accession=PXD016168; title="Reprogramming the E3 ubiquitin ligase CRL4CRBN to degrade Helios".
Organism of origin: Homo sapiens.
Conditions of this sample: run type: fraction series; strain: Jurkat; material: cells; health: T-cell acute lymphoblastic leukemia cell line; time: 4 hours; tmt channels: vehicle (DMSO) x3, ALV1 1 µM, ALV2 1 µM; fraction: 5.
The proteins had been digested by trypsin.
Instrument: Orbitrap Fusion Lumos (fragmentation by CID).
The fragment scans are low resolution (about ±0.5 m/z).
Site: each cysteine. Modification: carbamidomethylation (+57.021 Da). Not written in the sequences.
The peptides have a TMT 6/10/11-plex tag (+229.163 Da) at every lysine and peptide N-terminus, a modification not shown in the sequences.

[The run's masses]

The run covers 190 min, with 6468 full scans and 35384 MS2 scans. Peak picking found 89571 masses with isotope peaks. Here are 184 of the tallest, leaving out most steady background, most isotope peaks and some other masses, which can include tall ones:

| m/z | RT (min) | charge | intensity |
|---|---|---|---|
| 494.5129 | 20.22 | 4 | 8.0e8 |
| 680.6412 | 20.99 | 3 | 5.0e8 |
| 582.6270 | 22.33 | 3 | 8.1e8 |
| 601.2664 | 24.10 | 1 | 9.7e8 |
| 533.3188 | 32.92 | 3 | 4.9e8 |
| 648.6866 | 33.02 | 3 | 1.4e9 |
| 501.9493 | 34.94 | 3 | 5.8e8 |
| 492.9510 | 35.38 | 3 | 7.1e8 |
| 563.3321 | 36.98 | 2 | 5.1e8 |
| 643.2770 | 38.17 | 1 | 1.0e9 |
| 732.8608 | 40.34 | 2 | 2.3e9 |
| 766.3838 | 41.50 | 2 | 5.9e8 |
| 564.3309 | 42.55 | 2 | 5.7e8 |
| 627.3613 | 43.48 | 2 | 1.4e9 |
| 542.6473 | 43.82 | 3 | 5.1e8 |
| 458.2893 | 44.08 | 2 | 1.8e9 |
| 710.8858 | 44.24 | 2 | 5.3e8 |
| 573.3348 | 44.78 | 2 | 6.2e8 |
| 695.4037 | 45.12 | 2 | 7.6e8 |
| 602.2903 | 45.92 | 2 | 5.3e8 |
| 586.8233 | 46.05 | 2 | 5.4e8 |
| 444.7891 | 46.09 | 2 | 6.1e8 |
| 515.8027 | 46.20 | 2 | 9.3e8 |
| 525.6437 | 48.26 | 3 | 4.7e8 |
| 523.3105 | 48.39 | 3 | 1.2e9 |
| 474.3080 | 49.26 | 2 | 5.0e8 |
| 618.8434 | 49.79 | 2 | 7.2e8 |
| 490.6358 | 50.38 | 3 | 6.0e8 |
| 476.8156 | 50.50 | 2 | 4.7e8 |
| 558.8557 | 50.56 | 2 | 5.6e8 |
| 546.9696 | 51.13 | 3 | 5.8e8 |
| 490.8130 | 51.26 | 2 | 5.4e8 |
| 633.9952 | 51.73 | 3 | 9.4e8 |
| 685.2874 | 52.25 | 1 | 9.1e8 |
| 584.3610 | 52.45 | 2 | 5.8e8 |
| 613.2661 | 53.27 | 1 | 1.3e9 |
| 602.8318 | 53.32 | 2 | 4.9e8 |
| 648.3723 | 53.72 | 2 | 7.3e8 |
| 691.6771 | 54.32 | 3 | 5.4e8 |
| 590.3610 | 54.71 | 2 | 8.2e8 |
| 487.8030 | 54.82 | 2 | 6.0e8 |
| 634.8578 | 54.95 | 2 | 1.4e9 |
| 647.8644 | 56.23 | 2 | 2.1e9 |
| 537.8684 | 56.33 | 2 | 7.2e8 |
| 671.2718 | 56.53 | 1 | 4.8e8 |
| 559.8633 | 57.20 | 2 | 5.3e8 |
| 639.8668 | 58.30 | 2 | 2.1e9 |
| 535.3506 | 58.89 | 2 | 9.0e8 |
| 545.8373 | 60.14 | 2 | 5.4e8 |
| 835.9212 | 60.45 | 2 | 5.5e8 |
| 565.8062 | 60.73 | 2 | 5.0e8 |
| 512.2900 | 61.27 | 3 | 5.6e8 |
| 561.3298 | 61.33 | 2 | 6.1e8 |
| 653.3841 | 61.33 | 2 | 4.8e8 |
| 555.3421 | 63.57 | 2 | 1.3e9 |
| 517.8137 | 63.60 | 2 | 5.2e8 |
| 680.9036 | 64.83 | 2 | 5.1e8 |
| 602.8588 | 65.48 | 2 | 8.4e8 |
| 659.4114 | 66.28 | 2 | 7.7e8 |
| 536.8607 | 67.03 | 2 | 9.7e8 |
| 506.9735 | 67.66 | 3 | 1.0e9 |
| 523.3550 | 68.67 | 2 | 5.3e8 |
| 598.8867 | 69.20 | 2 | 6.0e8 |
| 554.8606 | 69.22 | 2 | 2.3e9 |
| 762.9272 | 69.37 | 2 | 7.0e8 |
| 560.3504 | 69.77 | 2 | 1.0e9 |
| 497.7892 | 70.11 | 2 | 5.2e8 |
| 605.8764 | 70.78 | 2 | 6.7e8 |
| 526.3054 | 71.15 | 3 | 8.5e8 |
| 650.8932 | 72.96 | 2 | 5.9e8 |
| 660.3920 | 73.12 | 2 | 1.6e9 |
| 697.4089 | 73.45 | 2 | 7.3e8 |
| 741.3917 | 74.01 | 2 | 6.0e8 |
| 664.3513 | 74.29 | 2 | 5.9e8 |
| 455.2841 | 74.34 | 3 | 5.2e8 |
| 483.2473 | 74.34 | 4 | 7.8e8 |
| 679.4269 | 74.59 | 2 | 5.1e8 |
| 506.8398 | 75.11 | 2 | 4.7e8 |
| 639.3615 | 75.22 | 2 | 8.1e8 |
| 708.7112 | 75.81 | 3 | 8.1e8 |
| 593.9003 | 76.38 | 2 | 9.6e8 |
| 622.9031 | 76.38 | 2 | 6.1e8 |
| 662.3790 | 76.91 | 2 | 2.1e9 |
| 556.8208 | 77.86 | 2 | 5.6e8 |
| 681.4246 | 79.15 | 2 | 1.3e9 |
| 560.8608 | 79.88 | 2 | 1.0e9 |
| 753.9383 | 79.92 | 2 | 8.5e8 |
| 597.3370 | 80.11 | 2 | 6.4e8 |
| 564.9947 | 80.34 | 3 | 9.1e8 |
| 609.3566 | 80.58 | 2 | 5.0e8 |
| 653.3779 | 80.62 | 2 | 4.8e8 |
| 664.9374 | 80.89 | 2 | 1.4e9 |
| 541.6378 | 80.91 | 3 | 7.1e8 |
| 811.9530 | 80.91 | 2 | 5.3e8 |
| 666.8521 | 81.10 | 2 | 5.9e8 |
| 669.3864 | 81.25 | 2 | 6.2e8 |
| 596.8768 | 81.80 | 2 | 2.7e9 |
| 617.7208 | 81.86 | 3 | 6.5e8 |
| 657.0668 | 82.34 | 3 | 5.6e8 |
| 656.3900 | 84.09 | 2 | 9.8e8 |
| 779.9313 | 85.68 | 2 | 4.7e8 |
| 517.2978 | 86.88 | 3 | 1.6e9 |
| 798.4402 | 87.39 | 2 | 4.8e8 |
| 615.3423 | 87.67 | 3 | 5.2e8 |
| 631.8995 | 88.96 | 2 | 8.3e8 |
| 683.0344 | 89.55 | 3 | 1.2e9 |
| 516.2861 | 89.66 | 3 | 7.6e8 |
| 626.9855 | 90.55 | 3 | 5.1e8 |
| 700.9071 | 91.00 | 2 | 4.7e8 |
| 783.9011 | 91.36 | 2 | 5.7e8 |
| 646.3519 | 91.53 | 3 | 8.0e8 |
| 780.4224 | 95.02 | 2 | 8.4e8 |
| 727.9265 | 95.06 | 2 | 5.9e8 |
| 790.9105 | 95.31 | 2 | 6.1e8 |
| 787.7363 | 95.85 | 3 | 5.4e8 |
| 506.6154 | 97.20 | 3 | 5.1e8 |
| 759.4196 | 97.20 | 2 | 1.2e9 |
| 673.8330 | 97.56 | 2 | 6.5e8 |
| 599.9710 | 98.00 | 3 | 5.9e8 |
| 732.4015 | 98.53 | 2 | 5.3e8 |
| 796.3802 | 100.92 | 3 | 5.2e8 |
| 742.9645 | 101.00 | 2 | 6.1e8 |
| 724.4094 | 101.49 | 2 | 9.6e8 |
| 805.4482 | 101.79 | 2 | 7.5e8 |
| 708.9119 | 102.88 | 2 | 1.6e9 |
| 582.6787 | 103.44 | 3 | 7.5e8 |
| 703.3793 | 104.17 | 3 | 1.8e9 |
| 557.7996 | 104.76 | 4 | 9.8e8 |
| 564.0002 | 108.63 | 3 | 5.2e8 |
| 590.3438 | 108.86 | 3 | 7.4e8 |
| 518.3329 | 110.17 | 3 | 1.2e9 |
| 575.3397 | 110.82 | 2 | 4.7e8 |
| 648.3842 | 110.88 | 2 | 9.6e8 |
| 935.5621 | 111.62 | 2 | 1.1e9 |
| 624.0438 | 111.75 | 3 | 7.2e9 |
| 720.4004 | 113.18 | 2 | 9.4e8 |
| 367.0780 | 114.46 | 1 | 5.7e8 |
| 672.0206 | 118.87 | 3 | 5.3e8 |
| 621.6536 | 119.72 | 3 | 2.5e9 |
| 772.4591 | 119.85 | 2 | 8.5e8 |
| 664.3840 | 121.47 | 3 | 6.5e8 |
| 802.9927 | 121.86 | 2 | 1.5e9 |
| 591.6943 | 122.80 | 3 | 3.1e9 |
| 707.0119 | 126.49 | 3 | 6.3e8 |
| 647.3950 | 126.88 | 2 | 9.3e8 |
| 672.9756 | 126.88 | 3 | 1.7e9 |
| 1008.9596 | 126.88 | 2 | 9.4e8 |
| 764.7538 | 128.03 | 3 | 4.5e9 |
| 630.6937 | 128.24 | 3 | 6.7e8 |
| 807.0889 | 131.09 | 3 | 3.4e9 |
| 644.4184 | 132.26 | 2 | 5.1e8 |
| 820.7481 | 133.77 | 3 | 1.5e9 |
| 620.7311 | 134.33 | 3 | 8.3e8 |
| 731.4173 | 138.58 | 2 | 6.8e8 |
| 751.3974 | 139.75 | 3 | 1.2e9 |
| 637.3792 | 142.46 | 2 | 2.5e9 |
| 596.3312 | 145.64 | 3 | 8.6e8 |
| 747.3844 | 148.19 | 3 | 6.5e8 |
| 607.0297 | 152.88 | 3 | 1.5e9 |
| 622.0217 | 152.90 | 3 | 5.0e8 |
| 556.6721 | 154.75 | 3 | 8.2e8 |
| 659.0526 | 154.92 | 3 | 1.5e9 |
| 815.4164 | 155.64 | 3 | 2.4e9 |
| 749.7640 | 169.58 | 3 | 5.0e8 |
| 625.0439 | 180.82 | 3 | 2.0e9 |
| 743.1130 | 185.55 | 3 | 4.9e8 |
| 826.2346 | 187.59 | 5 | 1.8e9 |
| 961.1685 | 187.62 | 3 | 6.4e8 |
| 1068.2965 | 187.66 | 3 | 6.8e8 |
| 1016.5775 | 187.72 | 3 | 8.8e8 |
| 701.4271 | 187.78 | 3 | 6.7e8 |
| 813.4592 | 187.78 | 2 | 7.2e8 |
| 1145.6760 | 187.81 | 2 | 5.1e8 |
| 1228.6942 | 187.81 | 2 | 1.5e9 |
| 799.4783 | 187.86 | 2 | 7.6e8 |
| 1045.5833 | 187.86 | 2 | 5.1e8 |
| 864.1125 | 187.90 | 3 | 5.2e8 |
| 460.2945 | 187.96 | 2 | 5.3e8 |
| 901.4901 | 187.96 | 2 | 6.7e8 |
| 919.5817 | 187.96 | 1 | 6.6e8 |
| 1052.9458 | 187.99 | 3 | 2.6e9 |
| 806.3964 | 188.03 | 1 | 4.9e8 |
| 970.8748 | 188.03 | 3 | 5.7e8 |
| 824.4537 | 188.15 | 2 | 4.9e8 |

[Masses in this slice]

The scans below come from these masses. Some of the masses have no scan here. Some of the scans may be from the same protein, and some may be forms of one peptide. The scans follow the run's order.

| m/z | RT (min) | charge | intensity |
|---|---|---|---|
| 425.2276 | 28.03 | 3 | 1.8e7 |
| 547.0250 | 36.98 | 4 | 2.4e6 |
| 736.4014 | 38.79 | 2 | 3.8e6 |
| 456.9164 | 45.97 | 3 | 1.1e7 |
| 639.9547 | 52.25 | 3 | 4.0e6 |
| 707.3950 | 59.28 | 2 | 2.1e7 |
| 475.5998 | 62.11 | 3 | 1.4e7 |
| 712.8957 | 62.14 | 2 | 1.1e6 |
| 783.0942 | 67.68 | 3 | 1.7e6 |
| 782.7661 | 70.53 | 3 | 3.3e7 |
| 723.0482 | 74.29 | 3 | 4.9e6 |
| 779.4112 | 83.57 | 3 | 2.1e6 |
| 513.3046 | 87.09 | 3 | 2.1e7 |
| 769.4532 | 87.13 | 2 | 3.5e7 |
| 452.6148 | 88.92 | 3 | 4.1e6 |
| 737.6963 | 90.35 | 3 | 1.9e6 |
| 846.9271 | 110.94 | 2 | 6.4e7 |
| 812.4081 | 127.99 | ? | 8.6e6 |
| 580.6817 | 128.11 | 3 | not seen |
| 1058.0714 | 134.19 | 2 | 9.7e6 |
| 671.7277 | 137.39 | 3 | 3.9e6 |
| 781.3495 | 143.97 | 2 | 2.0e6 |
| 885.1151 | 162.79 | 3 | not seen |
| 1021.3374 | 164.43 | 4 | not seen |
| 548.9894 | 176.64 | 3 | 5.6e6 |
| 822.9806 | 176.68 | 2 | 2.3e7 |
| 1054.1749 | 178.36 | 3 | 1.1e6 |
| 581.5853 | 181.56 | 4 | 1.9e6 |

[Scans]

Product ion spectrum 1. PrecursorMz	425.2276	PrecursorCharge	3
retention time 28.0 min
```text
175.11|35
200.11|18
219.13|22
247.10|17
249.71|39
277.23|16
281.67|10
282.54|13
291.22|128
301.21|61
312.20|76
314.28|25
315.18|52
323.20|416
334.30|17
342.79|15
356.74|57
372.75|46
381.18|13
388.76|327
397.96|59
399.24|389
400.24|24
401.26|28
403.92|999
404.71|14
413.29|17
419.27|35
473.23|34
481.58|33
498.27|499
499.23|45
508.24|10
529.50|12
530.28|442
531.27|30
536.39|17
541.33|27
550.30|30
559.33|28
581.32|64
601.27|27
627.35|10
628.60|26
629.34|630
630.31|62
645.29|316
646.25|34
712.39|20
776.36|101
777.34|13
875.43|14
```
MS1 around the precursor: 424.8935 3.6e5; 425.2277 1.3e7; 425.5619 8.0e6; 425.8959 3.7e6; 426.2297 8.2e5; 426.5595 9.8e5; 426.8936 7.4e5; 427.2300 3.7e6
Peak assignments: -
Interpretation: no confident match

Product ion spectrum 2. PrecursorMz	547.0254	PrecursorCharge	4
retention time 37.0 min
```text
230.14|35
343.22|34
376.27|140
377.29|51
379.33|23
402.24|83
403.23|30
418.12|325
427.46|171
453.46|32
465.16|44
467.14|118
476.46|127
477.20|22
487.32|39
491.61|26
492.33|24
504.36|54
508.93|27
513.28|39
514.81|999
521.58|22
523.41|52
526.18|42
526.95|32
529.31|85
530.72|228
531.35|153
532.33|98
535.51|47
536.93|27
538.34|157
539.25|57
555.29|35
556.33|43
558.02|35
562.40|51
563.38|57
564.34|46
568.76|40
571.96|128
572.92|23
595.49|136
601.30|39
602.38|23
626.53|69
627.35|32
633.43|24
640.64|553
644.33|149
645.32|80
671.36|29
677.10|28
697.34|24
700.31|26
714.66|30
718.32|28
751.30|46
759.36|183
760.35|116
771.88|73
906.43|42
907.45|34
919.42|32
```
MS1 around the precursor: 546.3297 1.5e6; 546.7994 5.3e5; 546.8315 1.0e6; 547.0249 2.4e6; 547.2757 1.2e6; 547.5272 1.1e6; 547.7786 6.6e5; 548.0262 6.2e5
Peak assignments:
m/z 402.24: y3+
m/z 531.35: y4+
m/z 644.33: y5+
m/z 759.36: y6+
m/z 906.43: y7+
m/z 529.31: y12+++
m/z 601.30: b4+
m/z 571.96: b8++
m/z 640.64: b9++
m/z 476.46: b10+++
m/z 514.81: b11+++
m/z 595.49: b13+++
m/z 403.23: y3+ 13C
m/z 645.32: y5+ 13C
m/z 760.35: y6+ 13C
Interpretation: GAQDRPQCHFDIEINR [99%]

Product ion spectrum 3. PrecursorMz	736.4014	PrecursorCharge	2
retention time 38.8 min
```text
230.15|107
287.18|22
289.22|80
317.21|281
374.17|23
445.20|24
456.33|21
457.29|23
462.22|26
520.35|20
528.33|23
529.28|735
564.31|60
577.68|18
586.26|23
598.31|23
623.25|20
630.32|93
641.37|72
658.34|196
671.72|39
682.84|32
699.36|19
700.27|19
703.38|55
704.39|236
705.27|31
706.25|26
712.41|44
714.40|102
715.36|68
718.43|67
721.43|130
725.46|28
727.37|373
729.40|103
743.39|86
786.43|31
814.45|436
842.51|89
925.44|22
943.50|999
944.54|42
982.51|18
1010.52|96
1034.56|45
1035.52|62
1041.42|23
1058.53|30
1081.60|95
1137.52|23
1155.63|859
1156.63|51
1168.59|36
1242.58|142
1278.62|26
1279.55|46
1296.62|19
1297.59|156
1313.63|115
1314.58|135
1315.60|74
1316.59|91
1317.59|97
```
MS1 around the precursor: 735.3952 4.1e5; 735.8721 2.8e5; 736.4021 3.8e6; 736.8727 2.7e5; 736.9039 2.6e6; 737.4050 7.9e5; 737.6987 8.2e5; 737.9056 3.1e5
Peak assignments:
m/z 462.22: y4+
m/z 658.34: y6+
m/z 729.40: y7+
m/z 842.51: y8+
m/z 943.50: y9+
m/z 1058.53: y10+
m/z 1155.63: y11+
m/z 317.21: b1+
m/z 529.28: b3+
m/z 630.32: b4+
m/z 743.39: b5+
m/z 814.45: b6+
m/z 1010.52: b8+
m/z 1081.60: b9+
m/z 1168.59: b10+
m/z 1297.59: b11+
m/z 287.18: y2-NH3+
m/z 374.17: y3-NH3+
m/z 445.20: y4-NH3+
m/z 641.37: y6-NH3+
m/z 712.41: y7-NH3+
m/z 925.44: y9-H2O+
m/z 1041.42: y10-NH3+
m/z 1137.52: y11-H2O+
m/z 725.46: b5-H2O+
m/z 289.22: a1+
m/z 786.43: a6+
m/z 727.37: precursor-H2O++
m/z 944.54: y9+ 13C
m/z 1156.63: y11+ 13C
Interpretation: SPDTLAPVASER [99%]

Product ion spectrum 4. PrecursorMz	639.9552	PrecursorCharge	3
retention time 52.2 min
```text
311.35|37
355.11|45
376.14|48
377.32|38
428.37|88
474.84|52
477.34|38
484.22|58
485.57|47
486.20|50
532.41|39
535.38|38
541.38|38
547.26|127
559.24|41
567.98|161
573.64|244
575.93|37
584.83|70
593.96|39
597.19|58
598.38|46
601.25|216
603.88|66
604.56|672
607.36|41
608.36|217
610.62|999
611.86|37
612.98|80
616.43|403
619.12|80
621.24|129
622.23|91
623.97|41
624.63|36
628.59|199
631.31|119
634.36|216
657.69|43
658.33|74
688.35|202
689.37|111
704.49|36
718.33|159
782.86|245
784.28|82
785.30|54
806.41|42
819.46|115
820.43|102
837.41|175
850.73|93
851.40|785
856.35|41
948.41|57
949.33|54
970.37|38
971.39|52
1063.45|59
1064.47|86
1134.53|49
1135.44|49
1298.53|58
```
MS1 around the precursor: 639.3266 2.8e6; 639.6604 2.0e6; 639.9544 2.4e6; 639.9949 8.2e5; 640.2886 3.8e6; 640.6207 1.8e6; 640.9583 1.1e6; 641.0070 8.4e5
Peak assignments:
m/z 355.11: y3+
m/z 484.22: y4+
m/z 621.24: y5+
m/z 311.35: y5++
m/z 784.28: y6+
m/z 428.37: y7++
m/z 970.37: y8+
m/z 559.24: b3+
m/z 688.35: b4+
m/z 819.46: b5+
m/z 948.41: b6+
m/z 1063.45: b7+
m/z 532.41: b7++
m/z 1134.53: b8+
m/z 567.98: b8++
m/z 850.73: b12++
m/z 610.62: b13+++
m/z 837.41: y7-H2O+
m/z 634.36: precursor-H2O+++
m/z 689.37: b4+ 13C
m/z 785.30: y6+ 13C
Interpretation: LESEMEDAYHEHQA [99%]

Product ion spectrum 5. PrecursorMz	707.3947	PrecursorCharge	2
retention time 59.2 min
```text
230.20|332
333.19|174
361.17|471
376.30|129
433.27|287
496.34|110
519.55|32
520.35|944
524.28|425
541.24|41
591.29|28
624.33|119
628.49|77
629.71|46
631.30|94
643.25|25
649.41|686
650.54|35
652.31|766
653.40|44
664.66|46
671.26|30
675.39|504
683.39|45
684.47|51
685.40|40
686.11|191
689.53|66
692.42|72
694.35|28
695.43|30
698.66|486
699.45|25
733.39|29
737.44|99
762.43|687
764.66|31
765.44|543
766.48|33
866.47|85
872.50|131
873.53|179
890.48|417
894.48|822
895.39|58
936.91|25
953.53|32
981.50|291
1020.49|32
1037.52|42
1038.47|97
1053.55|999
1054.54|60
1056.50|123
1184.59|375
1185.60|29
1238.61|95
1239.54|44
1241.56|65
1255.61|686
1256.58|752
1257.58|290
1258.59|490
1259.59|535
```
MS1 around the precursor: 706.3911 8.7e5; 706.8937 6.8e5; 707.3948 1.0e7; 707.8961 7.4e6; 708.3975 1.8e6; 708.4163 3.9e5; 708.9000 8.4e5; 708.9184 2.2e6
Peak assignments:
m/z 376.30: y1+
m/z 433.27: y2+
m/z 520.35: y3+
m/z 649.41: y4+
m/z 762.43: y5+
m/z 890.48: y6+
m/z 1053.55: y7+
m/z 361.17: b1+
m/z 524.28: b2+
m/z 652.31: b3+
m/z 765.44: b4+
m/z 894.48: b5+
m/z 981.50: b6+
m/z 1038.47: b7+
m/z 631.30: y4-H2O+
m/z 872.50: y6-H2O+
m/z 873.53: y6-NH3+
m/z 1020.49: b7-H2O+
m/z 333.19: a1+
m/z 496.34: a2+
m/z 624.33: a3+
m/z 737.44: a4+
m/z 866.47: a5+
m/z 953.53: a6+
m/z 698.66: precursor-H2O++
m/z 650.54: y4+ 13C
m/z 653.40: b3+ 13C
m/z 766.48: b4+ 13C
m/z 895.39: b5+ 13C
m/z 1054.54: y7+ 13C
Interpretation: MYQLESGK [99%]

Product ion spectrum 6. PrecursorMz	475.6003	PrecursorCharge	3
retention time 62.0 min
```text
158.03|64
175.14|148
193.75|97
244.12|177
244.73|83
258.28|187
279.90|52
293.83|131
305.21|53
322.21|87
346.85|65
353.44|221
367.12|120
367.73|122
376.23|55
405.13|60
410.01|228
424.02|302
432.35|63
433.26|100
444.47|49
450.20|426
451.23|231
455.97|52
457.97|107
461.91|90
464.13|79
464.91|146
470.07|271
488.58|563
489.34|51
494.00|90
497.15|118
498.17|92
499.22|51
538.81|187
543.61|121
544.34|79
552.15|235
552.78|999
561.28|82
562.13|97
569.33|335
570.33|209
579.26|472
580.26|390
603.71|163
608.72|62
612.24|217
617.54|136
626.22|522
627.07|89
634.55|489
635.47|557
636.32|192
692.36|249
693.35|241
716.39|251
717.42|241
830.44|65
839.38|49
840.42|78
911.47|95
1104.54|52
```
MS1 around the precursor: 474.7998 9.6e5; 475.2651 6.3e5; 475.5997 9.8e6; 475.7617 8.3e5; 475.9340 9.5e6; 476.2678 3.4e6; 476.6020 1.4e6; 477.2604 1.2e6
Peak assignments:
m/z 175.14: y1+
m/z 322.21: y2+
m/z 450.20: y3+
m/z 579.26: y4+
m/z 692.36: y5+
m/z 346.85: y5++
m/z 839.38: y6+
m/z 455.97: y7++
m/z 193.75: b1++
m/z 258.28: b2++
m/z 293.83: b3++
m/z 367.12: b4++
m/z 424.02: b5++
m/z 488.58: b6++
m/z 552.78: b7++
m/z 626.22: b8++
m/z 158.03: y1-NH3+
m/z 305.21: y2-NH3+
m/z 432.35: y3-H2O+
m/z 433.26: y3-NH3+
m/z 569.33: b3-NH3+
Interpretation: REAFLEQFR [99%]

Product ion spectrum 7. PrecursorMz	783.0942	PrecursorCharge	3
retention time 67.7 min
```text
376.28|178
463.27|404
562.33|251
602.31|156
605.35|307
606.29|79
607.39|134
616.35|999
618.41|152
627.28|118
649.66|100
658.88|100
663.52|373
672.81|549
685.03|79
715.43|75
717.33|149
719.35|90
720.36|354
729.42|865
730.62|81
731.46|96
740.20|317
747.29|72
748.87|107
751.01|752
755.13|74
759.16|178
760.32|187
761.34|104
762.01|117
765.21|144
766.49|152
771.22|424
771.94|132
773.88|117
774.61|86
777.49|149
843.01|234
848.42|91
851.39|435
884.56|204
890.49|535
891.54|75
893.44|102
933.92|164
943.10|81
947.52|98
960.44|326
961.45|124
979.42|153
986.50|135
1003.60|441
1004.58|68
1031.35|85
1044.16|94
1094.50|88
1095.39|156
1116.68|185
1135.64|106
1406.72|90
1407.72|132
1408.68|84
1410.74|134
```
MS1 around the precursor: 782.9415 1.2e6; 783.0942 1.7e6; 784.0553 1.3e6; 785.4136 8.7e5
Peak assignments:
m/z 376.28: y1+
m/z 463.27: y2+
m/z 562.33: y3+
m/z 663.52: y4+
m/z 890.49: y6+
m/z 1003.60: y7+
m/z 1116.68: y8+
m/z 627.28: y9++
m/z 685.03: y10++
m/z 748.87: y11++
m/z 1031.35: y16++
m/z 851.39: b6+
m/z 979.42: b7+
m/z 1094.50: b8+
m/z 616.35: b9++
m/z 672.81: b10++
m/z 729.42: b11++
m/z 843.01: b13++
m/z 893.44: b14++
m/z 986.50: b16++
m/z 618.41: y9-H2O++
m/z 719.35: b5-NH3+
m/z 607.39: b9-H2O++
m/z 720.36: b11-H2O++
m/z 884.56: b14-H2O++
m/z 933.92: b15-H2O++
m/z 943.10: b15++ or y14-H2O++
m/z 891.54: y6+ 13C
m/z 1004.58: y7+ 13C
Interpretation: GGTQYDQN[+0.9840]HIILNTVSK [98%]

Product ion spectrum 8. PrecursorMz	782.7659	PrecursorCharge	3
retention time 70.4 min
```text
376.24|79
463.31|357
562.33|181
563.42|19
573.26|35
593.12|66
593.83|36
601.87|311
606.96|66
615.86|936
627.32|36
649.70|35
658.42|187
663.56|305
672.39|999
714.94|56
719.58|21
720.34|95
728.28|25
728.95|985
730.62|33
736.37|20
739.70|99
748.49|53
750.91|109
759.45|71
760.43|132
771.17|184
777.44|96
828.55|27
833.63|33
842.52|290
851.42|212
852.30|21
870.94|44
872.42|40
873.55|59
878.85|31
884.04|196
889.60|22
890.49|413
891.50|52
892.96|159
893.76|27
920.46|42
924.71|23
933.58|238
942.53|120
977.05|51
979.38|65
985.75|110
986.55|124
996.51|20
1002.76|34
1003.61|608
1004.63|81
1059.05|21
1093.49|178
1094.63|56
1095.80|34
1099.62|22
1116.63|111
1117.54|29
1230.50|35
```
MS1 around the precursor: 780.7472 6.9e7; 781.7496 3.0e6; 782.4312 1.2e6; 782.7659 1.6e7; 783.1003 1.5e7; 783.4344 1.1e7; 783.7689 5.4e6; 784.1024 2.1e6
Compared with scan 7, the neutral mass is about 0.98 Da lighter. Recurring here: scan 7's y1+, y2+, y3+, y6+, y7+, y8+, y9++ and y11++.
Peak assignments:
m/z 376.24: y1+
m/z 463.31: y2+
m/z 562.33: y3+
m/z 777.44: y5+
m/z 890.49: y6+
m/z 1003.61: y7+
m/z 1116.63: y8+
m/z 627.32: y9++
m/z 748.49: y11++
m/z 573.26: b4+
m/z 736.37: b5+
m/z 851.42: b6+
m/z 979.38: b7+
m/z 1093.49: b8+
m/z 1230.50: b9+
m/z 615.86: b9++
m/z 672.39: b10++
m/z 728.95: b11++
m/z 842.52: b13++
m/z 892.96: b14++
m/z 759.45: y5-H2O+
m/z 760.43: y5-NH3+
m/z 872.42: y6-H2O+
m/z 873.55: y6-NH3+
m/z 884.04: b14-H2O++
m/z 933.58: b15-H2O++
m/z 663.56: y4+ or b10-H2O++
m/z 720.34: b11-NH3++ or b11-H2O++
m/z 942.53: b15++ or y14-H2O++
m/z 985.75: b16++ or y7-H2O+
m/z 563.42: y3+ 13C
m/z 852.30: b6+ 13C
m/z 891.50: y6+ 13C
m/z 1004.63: y7+ 13C
m/z 1094.63: b8+ 13C
m/z 1117.54: y8+ 13C
Interpretation: GGTQYDQNHIILNTVSK [99%]

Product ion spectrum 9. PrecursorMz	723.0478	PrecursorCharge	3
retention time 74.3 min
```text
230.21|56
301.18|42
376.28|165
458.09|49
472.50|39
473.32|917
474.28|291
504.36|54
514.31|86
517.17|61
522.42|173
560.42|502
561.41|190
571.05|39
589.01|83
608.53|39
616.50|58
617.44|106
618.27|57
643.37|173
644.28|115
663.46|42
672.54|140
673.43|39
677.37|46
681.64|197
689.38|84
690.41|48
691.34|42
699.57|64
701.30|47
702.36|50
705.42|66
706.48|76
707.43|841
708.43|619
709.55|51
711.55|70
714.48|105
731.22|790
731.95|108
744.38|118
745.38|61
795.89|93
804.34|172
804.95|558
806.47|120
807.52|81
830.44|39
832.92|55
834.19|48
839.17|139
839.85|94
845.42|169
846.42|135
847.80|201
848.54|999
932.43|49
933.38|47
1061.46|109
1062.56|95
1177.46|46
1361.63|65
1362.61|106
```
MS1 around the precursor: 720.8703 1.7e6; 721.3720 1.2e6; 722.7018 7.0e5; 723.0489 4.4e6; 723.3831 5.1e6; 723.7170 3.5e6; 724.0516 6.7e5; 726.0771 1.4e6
Peak assignments:
m/z 376.28: y1+
m/z 473.32: y2+
m/z 560.42: y3+
m/z 707.43: y4+
m/z 806.47: y5+
m/z 514.31: b3+
m/z 643.37: b4+
m/z 744.38: b5+
m/z 845.42: b6+
m/z 932.43: b7+
m/z 1061.46: b8+
m/z 589.01: b9++
m/z 617.44: b10++
m/z 1361.63: b11+
m/z 681.64: b11++
m/z 731.22: b12++
m/z 804.34: b13++
m/z 847.80: b14++
m/z 689.38: y4-H2O+
m/z 522.42: b8-H2O++
m/z 672.54: b11-H2O++
m/z 839.17: b14-H2O++
m/z 474.28: y2+ 13C
m/z 561.41: y3+ 13C
m/z 745.38: b5+ 13C
m/z 807.52: y5+ 13C
Interpretation: GNIETTSEDGQVFSPK [99%]

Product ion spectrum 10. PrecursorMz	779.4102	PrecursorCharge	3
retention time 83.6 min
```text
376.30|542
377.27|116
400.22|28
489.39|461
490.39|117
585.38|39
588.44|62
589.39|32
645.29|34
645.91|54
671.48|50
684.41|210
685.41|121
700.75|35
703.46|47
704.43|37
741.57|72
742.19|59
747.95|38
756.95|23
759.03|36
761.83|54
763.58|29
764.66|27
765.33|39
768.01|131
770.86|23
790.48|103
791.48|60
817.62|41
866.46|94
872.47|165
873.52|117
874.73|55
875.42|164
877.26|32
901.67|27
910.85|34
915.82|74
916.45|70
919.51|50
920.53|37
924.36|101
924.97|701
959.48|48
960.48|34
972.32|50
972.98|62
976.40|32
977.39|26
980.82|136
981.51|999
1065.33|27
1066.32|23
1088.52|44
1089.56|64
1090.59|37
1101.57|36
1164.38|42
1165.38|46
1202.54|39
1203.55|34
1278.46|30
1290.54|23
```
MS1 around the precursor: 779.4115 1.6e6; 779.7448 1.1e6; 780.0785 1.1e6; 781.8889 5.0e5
Peak assignments:
m/z 376.30: y1+
m/z 489.39: y2+
m/z 588.44: y3+
m/z 703.46: y4+
m/z 790.48: y5+
m/z 919.51: y6+
m/z 400.22: b2+
m/z 585.38: b4+
m/z 684.41: b5+
m/z 741.57: b6+
m/z 872.47: b7+
m/z 959.48: b8+
m/z 1088.52: b9+
m/z 1202.54: b10+
m/z 645.29: b11++
m/z 924.36: b16++
m/z 980.82: b17++
m/z 377.27: y1+ 13C
m/z 490.39: y2+ 13C
m/z 791.48: y5+ 13C
m/z 873.52: b7+ 13C
m/z 920.53: y6+ 13C
m/z 960.48: b8+ 13C
m/z 1203.55: b10+ 13C
Interpretation: AVNAVGMSENSQESDVIK [99%]

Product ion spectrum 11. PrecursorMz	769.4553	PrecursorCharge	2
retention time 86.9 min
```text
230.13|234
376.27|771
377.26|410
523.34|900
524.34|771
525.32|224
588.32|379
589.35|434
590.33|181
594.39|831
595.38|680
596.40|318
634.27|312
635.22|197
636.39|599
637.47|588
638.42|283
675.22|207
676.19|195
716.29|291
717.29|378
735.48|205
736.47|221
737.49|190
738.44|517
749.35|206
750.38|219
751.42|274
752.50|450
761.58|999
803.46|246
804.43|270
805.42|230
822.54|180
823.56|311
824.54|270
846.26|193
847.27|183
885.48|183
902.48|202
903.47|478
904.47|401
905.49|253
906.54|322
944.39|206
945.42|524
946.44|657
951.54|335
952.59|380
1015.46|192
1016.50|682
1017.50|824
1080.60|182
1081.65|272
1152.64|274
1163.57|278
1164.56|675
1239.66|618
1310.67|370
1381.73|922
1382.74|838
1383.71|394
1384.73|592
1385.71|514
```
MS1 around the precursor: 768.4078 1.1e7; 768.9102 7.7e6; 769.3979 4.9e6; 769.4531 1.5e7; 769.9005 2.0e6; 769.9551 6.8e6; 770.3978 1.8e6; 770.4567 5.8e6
Peak assignments:
m/z 376.27: y1+
m/z 523.34: y2+
m/z 636.39: y3+
m/z 735.48: y4+
m/z 822.54: y5+
m/z 588.32: b4+
m/z 716.29: b5+
m/z 803.46: b6+
m/z 902.48: b7+
m/z 1015.46: b8+
m/z 804.43: y5-H2O+
m/z 885.48: b7-NH3+
Interpretation: ASAEQSVLFK [90%]

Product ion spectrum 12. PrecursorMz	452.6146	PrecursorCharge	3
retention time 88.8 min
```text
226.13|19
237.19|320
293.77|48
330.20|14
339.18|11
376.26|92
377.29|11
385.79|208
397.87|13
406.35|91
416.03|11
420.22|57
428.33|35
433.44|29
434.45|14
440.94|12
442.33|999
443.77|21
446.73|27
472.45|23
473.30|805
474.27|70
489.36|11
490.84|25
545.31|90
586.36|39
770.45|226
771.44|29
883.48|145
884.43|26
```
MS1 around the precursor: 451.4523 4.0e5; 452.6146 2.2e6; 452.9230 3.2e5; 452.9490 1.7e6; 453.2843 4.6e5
Peak assignments:
m/z 376.26: y1+
m/z 473.30: y2+
m/z 237.19: y2++
m/z 586.36: y3+
m/z 293.77: y3++
m/z 406.35: y5++
m/z 545.31: b3+
m/z 770.45: b5+
m/z 385.79: b5++
m/z 883.48: b6+
m/z 442.33: b6++
m/z 490.84: b7++
m/z 433.44: b6-H2O++
m/z 446.73: precursor-H2O+++
m/z 377.29: y1+ 13C
m/z 474.27: y2+ 13C
m/z 771.44: b5+ 13C
m/z 884.43: b6+ 13C
Interpretation: DSLPQLPK [99%]

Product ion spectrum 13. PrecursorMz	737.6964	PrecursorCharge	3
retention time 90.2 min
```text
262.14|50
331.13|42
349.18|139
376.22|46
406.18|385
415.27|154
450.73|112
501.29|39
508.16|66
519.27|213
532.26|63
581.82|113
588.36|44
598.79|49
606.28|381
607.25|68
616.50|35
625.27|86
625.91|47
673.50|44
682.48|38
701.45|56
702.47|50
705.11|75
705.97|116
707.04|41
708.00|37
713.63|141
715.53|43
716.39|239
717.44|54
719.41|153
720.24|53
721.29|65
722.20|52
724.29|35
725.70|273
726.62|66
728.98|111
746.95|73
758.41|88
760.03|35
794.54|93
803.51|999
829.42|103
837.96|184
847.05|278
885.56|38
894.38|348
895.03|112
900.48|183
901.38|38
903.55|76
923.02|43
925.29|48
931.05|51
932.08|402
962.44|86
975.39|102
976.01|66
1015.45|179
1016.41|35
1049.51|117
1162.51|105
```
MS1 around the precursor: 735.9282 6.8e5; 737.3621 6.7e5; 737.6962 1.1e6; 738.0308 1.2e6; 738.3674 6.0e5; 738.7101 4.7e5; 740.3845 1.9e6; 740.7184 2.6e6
Peak assignments:
m/z 262.14: y2+
m/z 349.18: y3+
m/z 406.18: y4+
m/z 519.27: y5+
m/z 606.28: y6+
m/z 719.41: y7+
m/z 962.44: y9+
m/z 1049.51: y10+
m/z 598.79: y11++
m/z 532.26: b4+
m/z 758.41: b6+
m/z 829.42: b7+
m/z 900.48: b8+
m/z 450.73: b8++
m/z 1015.45: b9+
m/z 1162.51: b10+
m/z 581.82: b10++
m/z 625.27: b11++
m/z 746.95: b13++
m/z 803.51: b14++
m/z 847.05: b15++
m/z 903.55: b16++
m/z 932.08: b17++
m/z 975.39: b18++
m/z 501.29: y5-H2O+
m/z 588.36: y6-H2O+
m/z 701.45: y7-H2O+
m/z 794.54: b14-H2O++
m/z 837.96: b15-H2O++
m/z 894.38: b16-H2O++
m/z 923.02: b17-H2O++
m/z 415.27: b7++ or y8-H2O++
m/z 607.25: y6+ 13C
m/z 720.24: y7+ 13C
m/z 901.38: b8+ 13C
m/z 1016.41: b9+ 13C
Interpretation: TSGGPEAADFSDQLSLGSSR [99%]

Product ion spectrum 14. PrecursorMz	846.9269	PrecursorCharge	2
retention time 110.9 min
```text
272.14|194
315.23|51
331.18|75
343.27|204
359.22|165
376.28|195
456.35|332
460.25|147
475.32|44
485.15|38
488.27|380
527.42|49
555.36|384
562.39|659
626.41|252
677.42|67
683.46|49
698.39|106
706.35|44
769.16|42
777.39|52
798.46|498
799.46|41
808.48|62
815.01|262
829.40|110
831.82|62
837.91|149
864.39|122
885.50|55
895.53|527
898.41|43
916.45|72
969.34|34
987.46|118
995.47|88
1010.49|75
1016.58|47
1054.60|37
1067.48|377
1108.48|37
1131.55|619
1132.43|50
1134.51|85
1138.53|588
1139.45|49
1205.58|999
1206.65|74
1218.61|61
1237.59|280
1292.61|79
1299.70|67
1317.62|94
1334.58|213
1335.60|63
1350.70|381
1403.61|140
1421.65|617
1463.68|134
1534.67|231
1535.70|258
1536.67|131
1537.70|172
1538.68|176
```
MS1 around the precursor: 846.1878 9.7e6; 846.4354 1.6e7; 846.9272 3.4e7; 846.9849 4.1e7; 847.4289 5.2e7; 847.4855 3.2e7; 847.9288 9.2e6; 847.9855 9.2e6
Peak assignments:
m/z 272.14: y2+
m/z 706.35: y6+
m/z 777.39: y7+
m/z 864.39: y8+
m/z 995.47: y9+
m/z 1108.48: y10+
m/z 1205.58: y11+
m/z 1334.58: y12+
m/z 359.22: b1+
m/z 698.39: b4+
m/z 829.40: b5+
m/z 916.45: b6+
m/z 987.46: b7+
m/z 1134.51: b8+
m/z 1292.61: b10+
m/z 1421.65: b11+
m/z 1317.62: y12-NH3+
m/z 898.41: b6-H2O+
m/z 969.34: b7-H2O+
m/z 1403.61: b11-H2O+
m/z 331.18: a1+
m/z 460.25: a2+
m/z 488.27: y4+ or b2+
m/z 837.91: precursor-H2O++
m/z 1206.65: y11+ 13C
m/z 1335.60: y12+ 13C
Interpretation: EEPLMSAFASEPR [99%]

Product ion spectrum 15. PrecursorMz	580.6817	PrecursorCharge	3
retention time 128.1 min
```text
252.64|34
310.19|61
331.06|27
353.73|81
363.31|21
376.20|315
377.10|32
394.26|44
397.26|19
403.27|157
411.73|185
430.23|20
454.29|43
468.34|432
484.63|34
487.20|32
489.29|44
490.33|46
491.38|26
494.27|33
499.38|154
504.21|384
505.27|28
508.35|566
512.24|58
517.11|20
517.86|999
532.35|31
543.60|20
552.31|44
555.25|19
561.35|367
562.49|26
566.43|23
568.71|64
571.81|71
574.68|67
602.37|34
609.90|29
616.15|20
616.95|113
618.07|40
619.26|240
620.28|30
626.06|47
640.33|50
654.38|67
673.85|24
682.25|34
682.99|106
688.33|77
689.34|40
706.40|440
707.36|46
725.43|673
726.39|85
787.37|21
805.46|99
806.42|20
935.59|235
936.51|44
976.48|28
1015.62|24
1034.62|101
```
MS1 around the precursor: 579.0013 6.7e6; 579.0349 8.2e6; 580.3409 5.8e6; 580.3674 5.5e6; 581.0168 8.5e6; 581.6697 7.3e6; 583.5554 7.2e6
Peak assignments:
m/z 376.20: y1+
m/z 504.21: y2+
m/z 252.64: y2++
m/z 619.26: y3+
m/z 310.19: y3++
m/z 706.40: y4+
m/z 353.73: y4++
m/z 805.46: y5+
m/z 1015.62: y7+
m/z 508.35: y7++
m/z 555.25: b3+
m/z 654.38: b4+
m/z 725.43: b5+
m/z 411.73: b6++
m/z 935.59: b7+
m/z 468.34: b7++
m/z 1034.62: b8+
m/z 517.86: b8++
m/z 561.35: b9++
m/z 682.99: b11++
m/z 688.33: y4-H2O+
m/z 499.38: y7-H2O++
m/z 377.10: y1+ 13C
m/z 505.27: y2+ 13C
m/z 620.28: y3+ 13C
m/z 726.39: b5+ 13C
m/z 806.42: y5+ 13C
m/z 936.51: b7+ 13C
Interpretation: IPDVAPIVSDQK [99%]

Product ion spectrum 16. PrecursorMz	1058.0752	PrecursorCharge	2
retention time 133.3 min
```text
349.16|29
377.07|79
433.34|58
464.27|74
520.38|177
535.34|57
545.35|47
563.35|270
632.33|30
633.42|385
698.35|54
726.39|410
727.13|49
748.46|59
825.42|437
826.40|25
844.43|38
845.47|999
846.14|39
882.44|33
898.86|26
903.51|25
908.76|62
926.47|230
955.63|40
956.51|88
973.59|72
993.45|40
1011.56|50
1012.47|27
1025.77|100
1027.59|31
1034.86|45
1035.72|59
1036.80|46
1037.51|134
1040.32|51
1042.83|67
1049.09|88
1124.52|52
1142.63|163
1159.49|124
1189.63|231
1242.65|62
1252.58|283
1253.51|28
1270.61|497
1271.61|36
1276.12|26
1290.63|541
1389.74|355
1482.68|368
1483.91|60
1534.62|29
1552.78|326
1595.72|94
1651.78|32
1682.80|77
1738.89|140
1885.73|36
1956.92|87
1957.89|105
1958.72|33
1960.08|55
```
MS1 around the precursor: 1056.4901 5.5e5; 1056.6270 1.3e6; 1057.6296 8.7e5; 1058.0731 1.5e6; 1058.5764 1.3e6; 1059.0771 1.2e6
Peak assignments:
m/z 433.34: y2+
m/z 520.38: y3+
m/z 633.42: y4+
m/z 748.46: y5+
m/z 845.47: y6+
m/z 973.59: y7+
m/z 1189.63: y9+
m/z 1290.63: y10+
m/z 1389.74: y11+
m/z 1552.78: y12+
m/z 1651.78: y13+
m/z 1738.89: y14+
m/z 377.07: b1+
m/z 464.27: b2+
m/z 563.35: b3+
m/z 726.39: b4+
m/z 825.42: b5+
m/z 926.47: b6+
m/z 1142.63: b8+
m/z 1270.61: b9+
m/z 1482.68: b11+
m/z 1595.72: b12+
m/z 1682.80: b13+
m/z 955.63: y7-H2O+
m/z 956.51: y7-NH3+
m/z 545.35: b3-H2O+
m/z 1037.51: b7-H2O+
m/z 1124.52: b8-H2O+
m/z 1252.58: b9-H2O+
m/z 349.16: a1+
m/z 535.34: a3+
m/z 698.35: a4+
m/z 1027.59: a7+
m/z 1242.65: a9+
m/z 1049.09: precursor-H2O++
m/z 1271.61: b9+ 13C
Interpretation: FSVYVTESQPDLSGK [99%]

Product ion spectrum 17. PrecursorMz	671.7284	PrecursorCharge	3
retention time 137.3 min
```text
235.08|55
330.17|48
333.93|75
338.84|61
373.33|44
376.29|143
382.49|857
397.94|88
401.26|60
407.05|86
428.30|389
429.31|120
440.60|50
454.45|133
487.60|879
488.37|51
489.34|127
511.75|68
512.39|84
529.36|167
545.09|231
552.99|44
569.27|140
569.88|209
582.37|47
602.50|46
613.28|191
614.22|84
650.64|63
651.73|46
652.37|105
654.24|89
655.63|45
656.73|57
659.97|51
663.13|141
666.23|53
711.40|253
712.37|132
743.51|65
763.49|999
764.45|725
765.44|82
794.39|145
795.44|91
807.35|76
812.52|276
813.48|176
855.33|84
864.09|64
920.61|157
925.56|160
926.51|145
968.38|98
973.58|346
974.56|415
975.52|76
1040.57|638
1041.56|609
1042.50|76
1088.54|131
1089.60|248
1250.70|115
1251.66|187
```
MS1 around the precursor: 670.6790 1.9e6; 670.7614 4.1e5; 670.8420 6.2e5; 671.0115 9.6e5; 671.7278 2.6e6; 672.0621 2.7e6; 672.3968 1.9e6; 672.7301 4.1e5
Peak assignments:
m/z 401.26: y3+
m/z 529.36: y4+
m/z 333.93: y5++
m/z 763.49: y6+
m/z 382.49: y6++
m/z 973.58: y8+
m/z 487.60: y8++
m/z 1088.54: y9+
m/z 545.09: y9++
m/z 652.37: y11++
m/z 428.30: b2+
m/z 582.37: b4+
m/z 711.40: b5+
m/z 812.52: b6+
m/z 925.56: b7+
m/z 1040.57: b8+
m/z 569.27: b9++
m/z 1250.70: b10+
m/z 794.39: b6-H2O+
m/z 511.75: b8-H2O++
m/z 429.31: b2+ 13C
m/z 712.37: b5+ 13C
m/z 795.44: b6-H2O+ 13C
m/z 813.48: b6+ 13C
Interpretation: VVPGETIDPIPHQLLR [99%]

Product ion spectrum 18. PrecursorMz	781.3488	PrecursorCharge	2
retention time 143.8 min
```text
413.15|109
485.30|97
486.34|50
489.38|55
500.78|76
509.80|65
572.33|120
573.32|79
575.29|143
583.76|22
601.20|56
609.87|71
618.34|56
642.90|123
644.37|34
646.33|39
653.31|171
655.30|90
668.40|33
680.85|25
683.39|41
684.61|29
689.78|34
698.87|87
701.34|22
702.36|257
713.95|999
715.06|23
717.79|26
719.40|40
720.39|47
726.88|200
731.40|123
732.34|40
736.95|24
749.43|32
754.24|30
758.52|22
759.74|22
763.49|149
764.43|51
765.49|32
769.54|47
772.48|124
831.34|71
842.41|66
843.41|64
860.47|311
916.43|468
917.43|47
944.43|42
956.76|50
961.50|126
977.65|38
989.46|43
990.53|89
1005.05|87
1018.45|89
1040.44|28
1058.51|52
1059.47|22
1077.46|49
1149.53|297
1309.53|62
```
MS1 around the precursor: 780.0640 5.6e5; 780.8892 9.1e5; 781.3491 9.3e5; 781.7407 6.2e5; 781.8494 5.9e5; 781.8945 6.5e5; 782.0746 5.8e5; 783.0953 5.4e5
Peak assignments:
m/z 413.15: y3+
m/z 601.20: y5+
m/z 702.36: y6+
m/z 831.34: y7+
m/z 944.43: y8+
m/z 489.38: b2+
m/z 618.34: b3+
m/z 731.40: b4+
m/z 860.47: b5+
m/z 961.50: b6+
m/z 1018.45: b7+
m/z 1149.53: b8+
m/z 1309.53: b9+
m/z 842.41: b5-H2O+
m/z 990.53: a7+
m/z 772.48: precursor-H2O++
m/z 732.34: b4+ 13C
Interpretation: CVELETGMCSF [99%]

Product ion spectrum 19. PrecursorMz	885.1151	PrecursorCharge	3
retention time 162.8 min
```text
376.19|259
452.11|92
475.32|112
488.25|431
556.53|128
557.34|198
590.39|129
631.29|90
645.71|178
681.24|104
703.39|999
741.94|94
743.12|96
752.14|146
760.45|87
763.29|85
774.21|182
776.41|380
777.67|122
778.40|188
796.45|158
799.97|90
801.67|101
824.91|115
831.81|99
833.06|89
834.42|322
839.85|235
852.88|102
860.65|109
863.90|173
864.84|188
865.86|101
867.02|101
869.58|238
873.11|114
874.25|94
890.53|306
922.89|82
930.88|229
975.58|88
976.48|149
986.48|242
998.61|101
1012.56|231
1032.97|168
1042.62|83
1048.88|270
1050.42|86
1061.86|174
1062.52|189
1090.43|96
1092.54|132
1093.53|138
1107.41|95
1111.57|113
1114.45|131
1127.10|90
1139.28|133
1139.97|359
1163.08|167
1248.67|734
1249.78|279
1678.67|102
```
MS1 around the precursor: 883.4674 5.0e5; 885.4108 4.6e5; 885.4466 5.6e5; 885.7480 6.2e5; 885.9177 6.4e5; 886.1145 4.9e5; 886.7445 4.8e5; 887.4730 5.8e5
Peak assignments:
m/z 890.53: y8+
m/z 1062.52: y10+
m/z 1248.67: y12+
m/z 1678.67: y16+
m/z 839.85: y16++
m/z 1048.88: y19++
m/z 1163.08: y21++
m/z 557.34: b3+
m/z 860.65: b5+
m/z 975.58: b6+
m/z 488.25: b6++
m/z 703.39: b10++
m/z 796.45: b12++
m/z 824.91: b13++
m/z 1012.56: b16++
m/z 1061.86: b17++
m/z 1111.57: b18++
m/z 1139.97: b19++
m/z 1249.78: y12+ 13C
Interpretation: VIDRFDEGEDGEGDFLVVGSIR [99%]

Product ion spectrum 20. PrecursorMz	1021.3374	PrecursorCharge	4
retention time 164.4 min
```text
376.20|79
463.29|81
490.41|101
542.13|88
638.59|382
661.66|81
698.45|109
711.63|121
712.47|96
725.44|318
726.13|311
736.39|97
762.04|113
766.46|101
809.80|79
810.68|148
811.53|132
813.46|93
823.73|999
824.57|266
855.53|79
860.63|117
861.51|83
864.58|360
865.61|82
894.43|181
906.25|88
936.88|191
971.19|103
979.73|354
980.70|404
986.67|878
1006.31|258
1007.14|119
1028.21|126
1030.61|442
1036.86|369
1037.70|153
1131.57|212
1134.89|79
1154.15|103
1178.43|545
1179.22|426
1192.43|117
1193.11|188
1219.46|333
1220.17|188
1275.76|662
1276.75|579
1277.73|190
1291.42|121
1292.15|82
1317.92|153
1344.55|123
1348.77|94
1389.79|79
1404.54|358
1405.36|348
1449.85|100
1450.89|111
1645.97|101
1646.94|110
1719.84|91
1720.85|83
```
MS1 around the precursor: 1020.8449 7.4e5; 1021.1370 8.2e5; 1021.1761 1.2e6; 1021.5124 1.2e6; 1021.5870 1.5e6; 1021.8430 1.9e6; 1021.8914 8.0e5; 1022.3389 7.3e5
Peak assignments:
m/z 376.20: y1+
m/z 979.73: y7+
m/z 490.41: y7++
m/z 1275.76: y10+
m/z 638.59: y10++
m/z 1006.31: y17++
m/z 1219.46: y21++
m/z 813.46: y21+++
m/z 542.13: b6++
m/z 661.66: b9++
m/z 1449.85: b10+
m/z 725.44: b10++
m/z 1645.97: b12+
m/z 823.73: b12++
m/z 1036.86: b16++
m/z 1178.43: b19++
m/z 1291.42: b21++
m/z 1404.54: b23++
m/z 855.53: y14-H2O++
m/z 864.58: y6-H2O+ or y14++
m/z 1276.75: y10+ 13C
m/z 1450.89: b10+ 13C
m/z 1646.94: b12+ 13C
Interpretation: VLGKPEPAAQPVPESLPGEPEILPQAPANAHLK [90%]

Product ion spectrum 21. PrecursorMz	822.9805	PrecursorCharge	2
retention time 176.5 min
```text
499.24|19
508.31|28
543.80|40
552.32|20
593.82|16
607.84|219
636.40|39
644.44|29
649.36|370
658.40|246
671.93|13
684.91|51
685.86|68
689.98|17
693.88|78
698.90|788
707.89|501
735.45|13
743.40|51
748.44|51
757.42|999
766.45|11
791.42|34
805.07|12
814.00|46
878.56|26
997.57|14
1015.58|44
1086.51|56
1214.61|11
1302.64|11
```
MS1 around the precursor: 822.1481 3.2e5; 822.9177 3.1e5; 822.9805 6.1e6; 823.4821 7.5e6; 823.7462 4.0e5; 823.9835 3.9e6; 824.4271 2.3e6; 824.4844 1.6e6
Peak assignments:
m/z 644.44: y6+
m/z 743.40: y7+
m/z 658.40: b4+
m/z 814.00: precursor-H2O++
Interpretation: LLSDFPVVPTATR [90%]

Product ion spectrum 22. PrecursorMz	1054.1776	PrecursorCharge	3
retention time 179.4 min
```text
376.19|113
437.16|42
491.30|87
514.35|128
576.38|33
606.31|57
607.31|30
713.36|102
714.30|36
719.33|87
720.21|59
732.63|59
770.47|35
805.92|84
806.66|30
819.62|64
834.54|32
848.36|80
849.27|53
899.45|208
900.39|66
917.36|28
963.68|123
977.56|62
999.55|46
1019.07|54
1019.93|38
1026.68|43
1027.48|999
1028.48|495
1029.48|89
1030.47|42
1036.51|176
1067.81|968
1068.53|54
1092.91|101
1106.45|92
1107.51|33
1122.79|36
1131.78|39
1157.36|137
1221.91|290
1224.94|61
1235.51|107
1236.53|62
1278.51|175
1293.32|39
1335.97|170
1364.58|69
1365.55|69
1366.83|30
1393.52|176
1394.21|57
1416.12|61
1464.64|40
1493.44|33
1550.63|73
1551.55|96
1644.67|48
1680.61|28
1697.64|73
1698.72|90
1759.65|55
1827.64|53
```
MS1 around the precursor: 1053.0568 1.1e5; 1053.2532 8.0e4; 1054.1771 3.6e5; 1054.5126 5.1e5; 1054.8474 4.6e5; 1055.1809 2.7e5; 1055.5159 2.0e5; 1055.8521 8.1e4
Peak assignments:
m/z 376.19: y1+
m/z 491.30: y2+
m/z 606.31: y3+
m/z 719.33: y4+
m/z 848.36: y5+
m/z 977.56: y6+
m/z 1106.45: y7+
m/z 1235.51: y8+
m/z 1364.58: y9+
m/z 1550.63: y11+
m/z 1697.64: y12+
m/z 1067.81: y16++
m/z 1293.32: y19++
m/z 1366.83: y20++
m/z 576.38: b3+
m/z 713.36: b4+
m/z 899.45: b5+
m/z 1027.48: b6+
m/z 514.35: b6++
m/z 805.92: b11++
m/z 834.54: b12++
m/z 963.68: b14++
m/z 1092.91: b16++
m/z 1157.36: b17++
m/z 1221.91: b18++
m/z 1278.51: b19++
m/z 1335.97: b20++
m/z 999.55: a6+
m/z 607.31: y3+ 13C
m/z 714.30: b4+ 13C
m/z 900.39: b5+ 13C
m/z 1028.48: b6+ 13C
m/z 1236.53: y8+ 13C
m/z 1365.55: y9+ 13C
m/z 1698.72: y12+ 13C
Interpretation: QAFHWQPPLEFGEEEEEEIDDK [99%]

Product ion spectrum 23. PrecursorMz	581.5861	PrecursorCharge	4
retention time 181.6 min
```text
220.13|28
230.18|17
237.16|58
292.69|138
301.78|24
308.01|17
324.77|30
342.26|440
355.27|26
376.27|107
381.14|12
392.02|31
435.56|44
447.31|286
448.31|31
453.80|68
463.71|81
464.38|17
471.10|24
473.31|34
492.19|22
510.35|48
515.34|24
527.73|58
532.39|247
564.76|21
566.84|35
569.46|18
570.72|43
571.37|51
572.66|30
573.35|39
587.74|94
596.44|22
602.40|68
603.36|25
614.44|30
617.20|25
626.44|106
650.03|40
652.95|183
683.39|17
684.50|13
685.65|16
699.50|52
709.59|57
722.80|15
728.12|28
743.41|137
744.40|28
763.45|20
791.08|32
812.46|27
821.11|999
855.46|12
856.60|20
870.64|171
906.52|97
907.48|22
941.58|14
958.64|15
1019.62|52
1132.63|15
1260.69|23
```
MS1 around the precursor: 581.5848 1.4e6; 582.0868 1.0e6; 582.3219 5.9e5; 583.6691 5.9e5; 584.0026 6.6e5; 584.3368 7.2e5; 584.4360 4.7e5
Peak assignments:
m/z 376.27: y1+
m/z 447.31: y2+
m/z 292.69: y3++
m/z 683.39: y4+
m/z 342.26: y4++
m/z 463.71: y7++
m/z 532.39: y8++
m/z 652.95: y10++
m/z 709.59: y11++
m/z 791.08: y12++
m/z 515.34: b3+
m/z 614.44: b4+
m/z 743.41: b5+
m/z 906.52: b6+
m/z 1019.62: b7+
m/z 1132.63: b8+
m/z 566.84: b8++
m/z 1260.69: b9+
m/z 699.50: b10++
m/z 728.12: b11++
m/z 763.45: b12++
m/z 821.11: b13++
m/z 870.64: b14++
m/z 626.44: b15+++
m/z 587.74: y9-NH3++ or y9-H2O++
m/z 448.31: y2+ 13C
m/z 744.40: b5+ 13C
m/z 907.48: b6+ 13C
Interpretation: VSVVEYLLQHGADVHAK [99%]

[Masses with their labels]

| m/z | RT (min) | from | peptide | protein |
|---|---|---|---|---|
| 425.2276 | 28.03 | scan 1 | unknown | - |
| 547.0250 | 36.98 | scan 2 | GAQDRPQCHFDIEINR | NKTR |
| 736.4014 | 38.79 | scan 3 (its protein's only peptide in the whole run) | SPDTLAPVASER | CTIF (rests on one peptide) |
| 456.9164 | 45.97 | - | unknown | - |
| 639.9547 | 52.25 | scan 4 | LESEMEDAYHEHQA | SFPQ |
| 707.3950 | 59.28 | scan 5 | MYQLESGK | TBC1D7 |
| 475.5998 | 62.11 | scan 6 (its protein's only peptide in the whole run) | REAFLEQFR | TUBG1 (rests on one peptide) |
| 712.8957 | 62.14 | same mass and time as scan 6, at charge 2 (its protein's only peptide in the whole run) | REAFLEQFR | TUBG1 (rests on one peptide) |
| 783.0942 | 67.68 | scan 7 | GGTQYDQN[+0.9840]HIILNTVSK | CRYBG1 |
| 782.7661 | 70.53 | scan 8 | GGTQYDQNHIILNTVSK | CRYBG1 |
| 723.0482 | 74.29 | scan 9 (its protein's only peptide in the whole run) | GNIETTSEDGQVFSPK | ZC3H13 (rests on one peptide) |
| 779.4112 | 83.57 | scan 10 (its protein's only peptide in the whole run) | AVNAVGMSENSQESDVIK | MYOM2 (rests on one peptide) |
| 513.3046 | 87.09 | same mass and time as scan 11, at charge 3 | ASAEQSVLFK | CRYBG1 |
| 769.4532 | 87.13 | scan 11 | ASAEQSVLFK | CRYBG1 |
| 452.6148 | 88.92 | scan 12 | DSLPQLPK | TBC1D7 |
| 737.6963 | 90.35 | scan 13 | TSGGPEAADFSDQLSLGSSR | RPAP1 |
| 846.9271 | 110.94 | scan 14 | EEPLMSAFASEPR | RPAP1 |
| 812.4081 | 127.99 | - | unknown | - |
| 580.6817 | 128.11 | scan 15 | IPDVAPIVSDQK | NKTR |
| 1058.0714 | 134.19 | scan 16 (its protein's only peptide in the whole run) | FSVYVTESQPDLSGK | EIF2B1 (rests on one peptide) |
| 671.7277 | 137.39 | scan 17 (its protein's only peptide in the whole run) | VVPGETIDPIPHQLLR | MCM8 (rests on one peptide) |
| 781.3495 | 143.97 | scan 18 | CVELETGMCSF | CRYBG1 |
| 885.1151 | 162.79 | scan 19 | VIDRFDEGEDGEGDFLVVGSIR | AATF |
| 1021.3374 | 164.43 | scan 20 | VLGKPEPAAQPVPESLPGEPEILPQAPANAHLK | AATF |
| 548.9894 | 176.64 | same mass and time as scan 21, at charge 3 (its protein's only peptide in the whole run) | LLSDFPVVPTATR | SVEP1 (rests on one peptide) |
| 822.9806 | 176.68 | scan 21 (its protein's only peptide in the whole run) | LLSDFPVVPTATR | SVEP1 (rests on one peptide) |
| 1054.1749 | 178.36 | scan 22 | QAFHWQPPLEFGEEEEEEIDDK | NKTR |
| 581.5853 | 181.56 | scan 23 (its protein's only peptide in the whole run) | VSVVEYLLQHGADVHAK | TNKS2 (rests on one peptide) |

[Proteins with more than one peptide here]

- Scans 2, 15 and 22: 3 peptides of NK-tumor recognition protein (NKTR, P30414). These scans cover residues 2-17, 312-323 and 1012-1033 of its 1462 residues.
- Scans 5 and 12: 2 peptides of TBC1 domain family member 7 (TBC1D7, Q9P0N9). These scans cover residues 111-118 and 168-175 of its 293 residues.
- Scans 7, 8, 11 and 18: 3 peptides of Beta/gamma crystallin domain-containing protein 1 (CRYBG1, Q9Y4K1). These scans cover residues 1192-1201, 1640-1650 and 2101-2117 of its 2131 residues.
- Scans 13 and 14: 2 peptides of RNA polymerase II-associated protein 1 (RPAP1, Q9BWH6). These scans cover residues 292-304 and 1016-1035 of its 1393 residues.
- Scans 19 and 20: 2 peptides of Protein AATF (AATF, Q9NY61). These scans cover residues 36-57 and 419-451 of its 560 residues.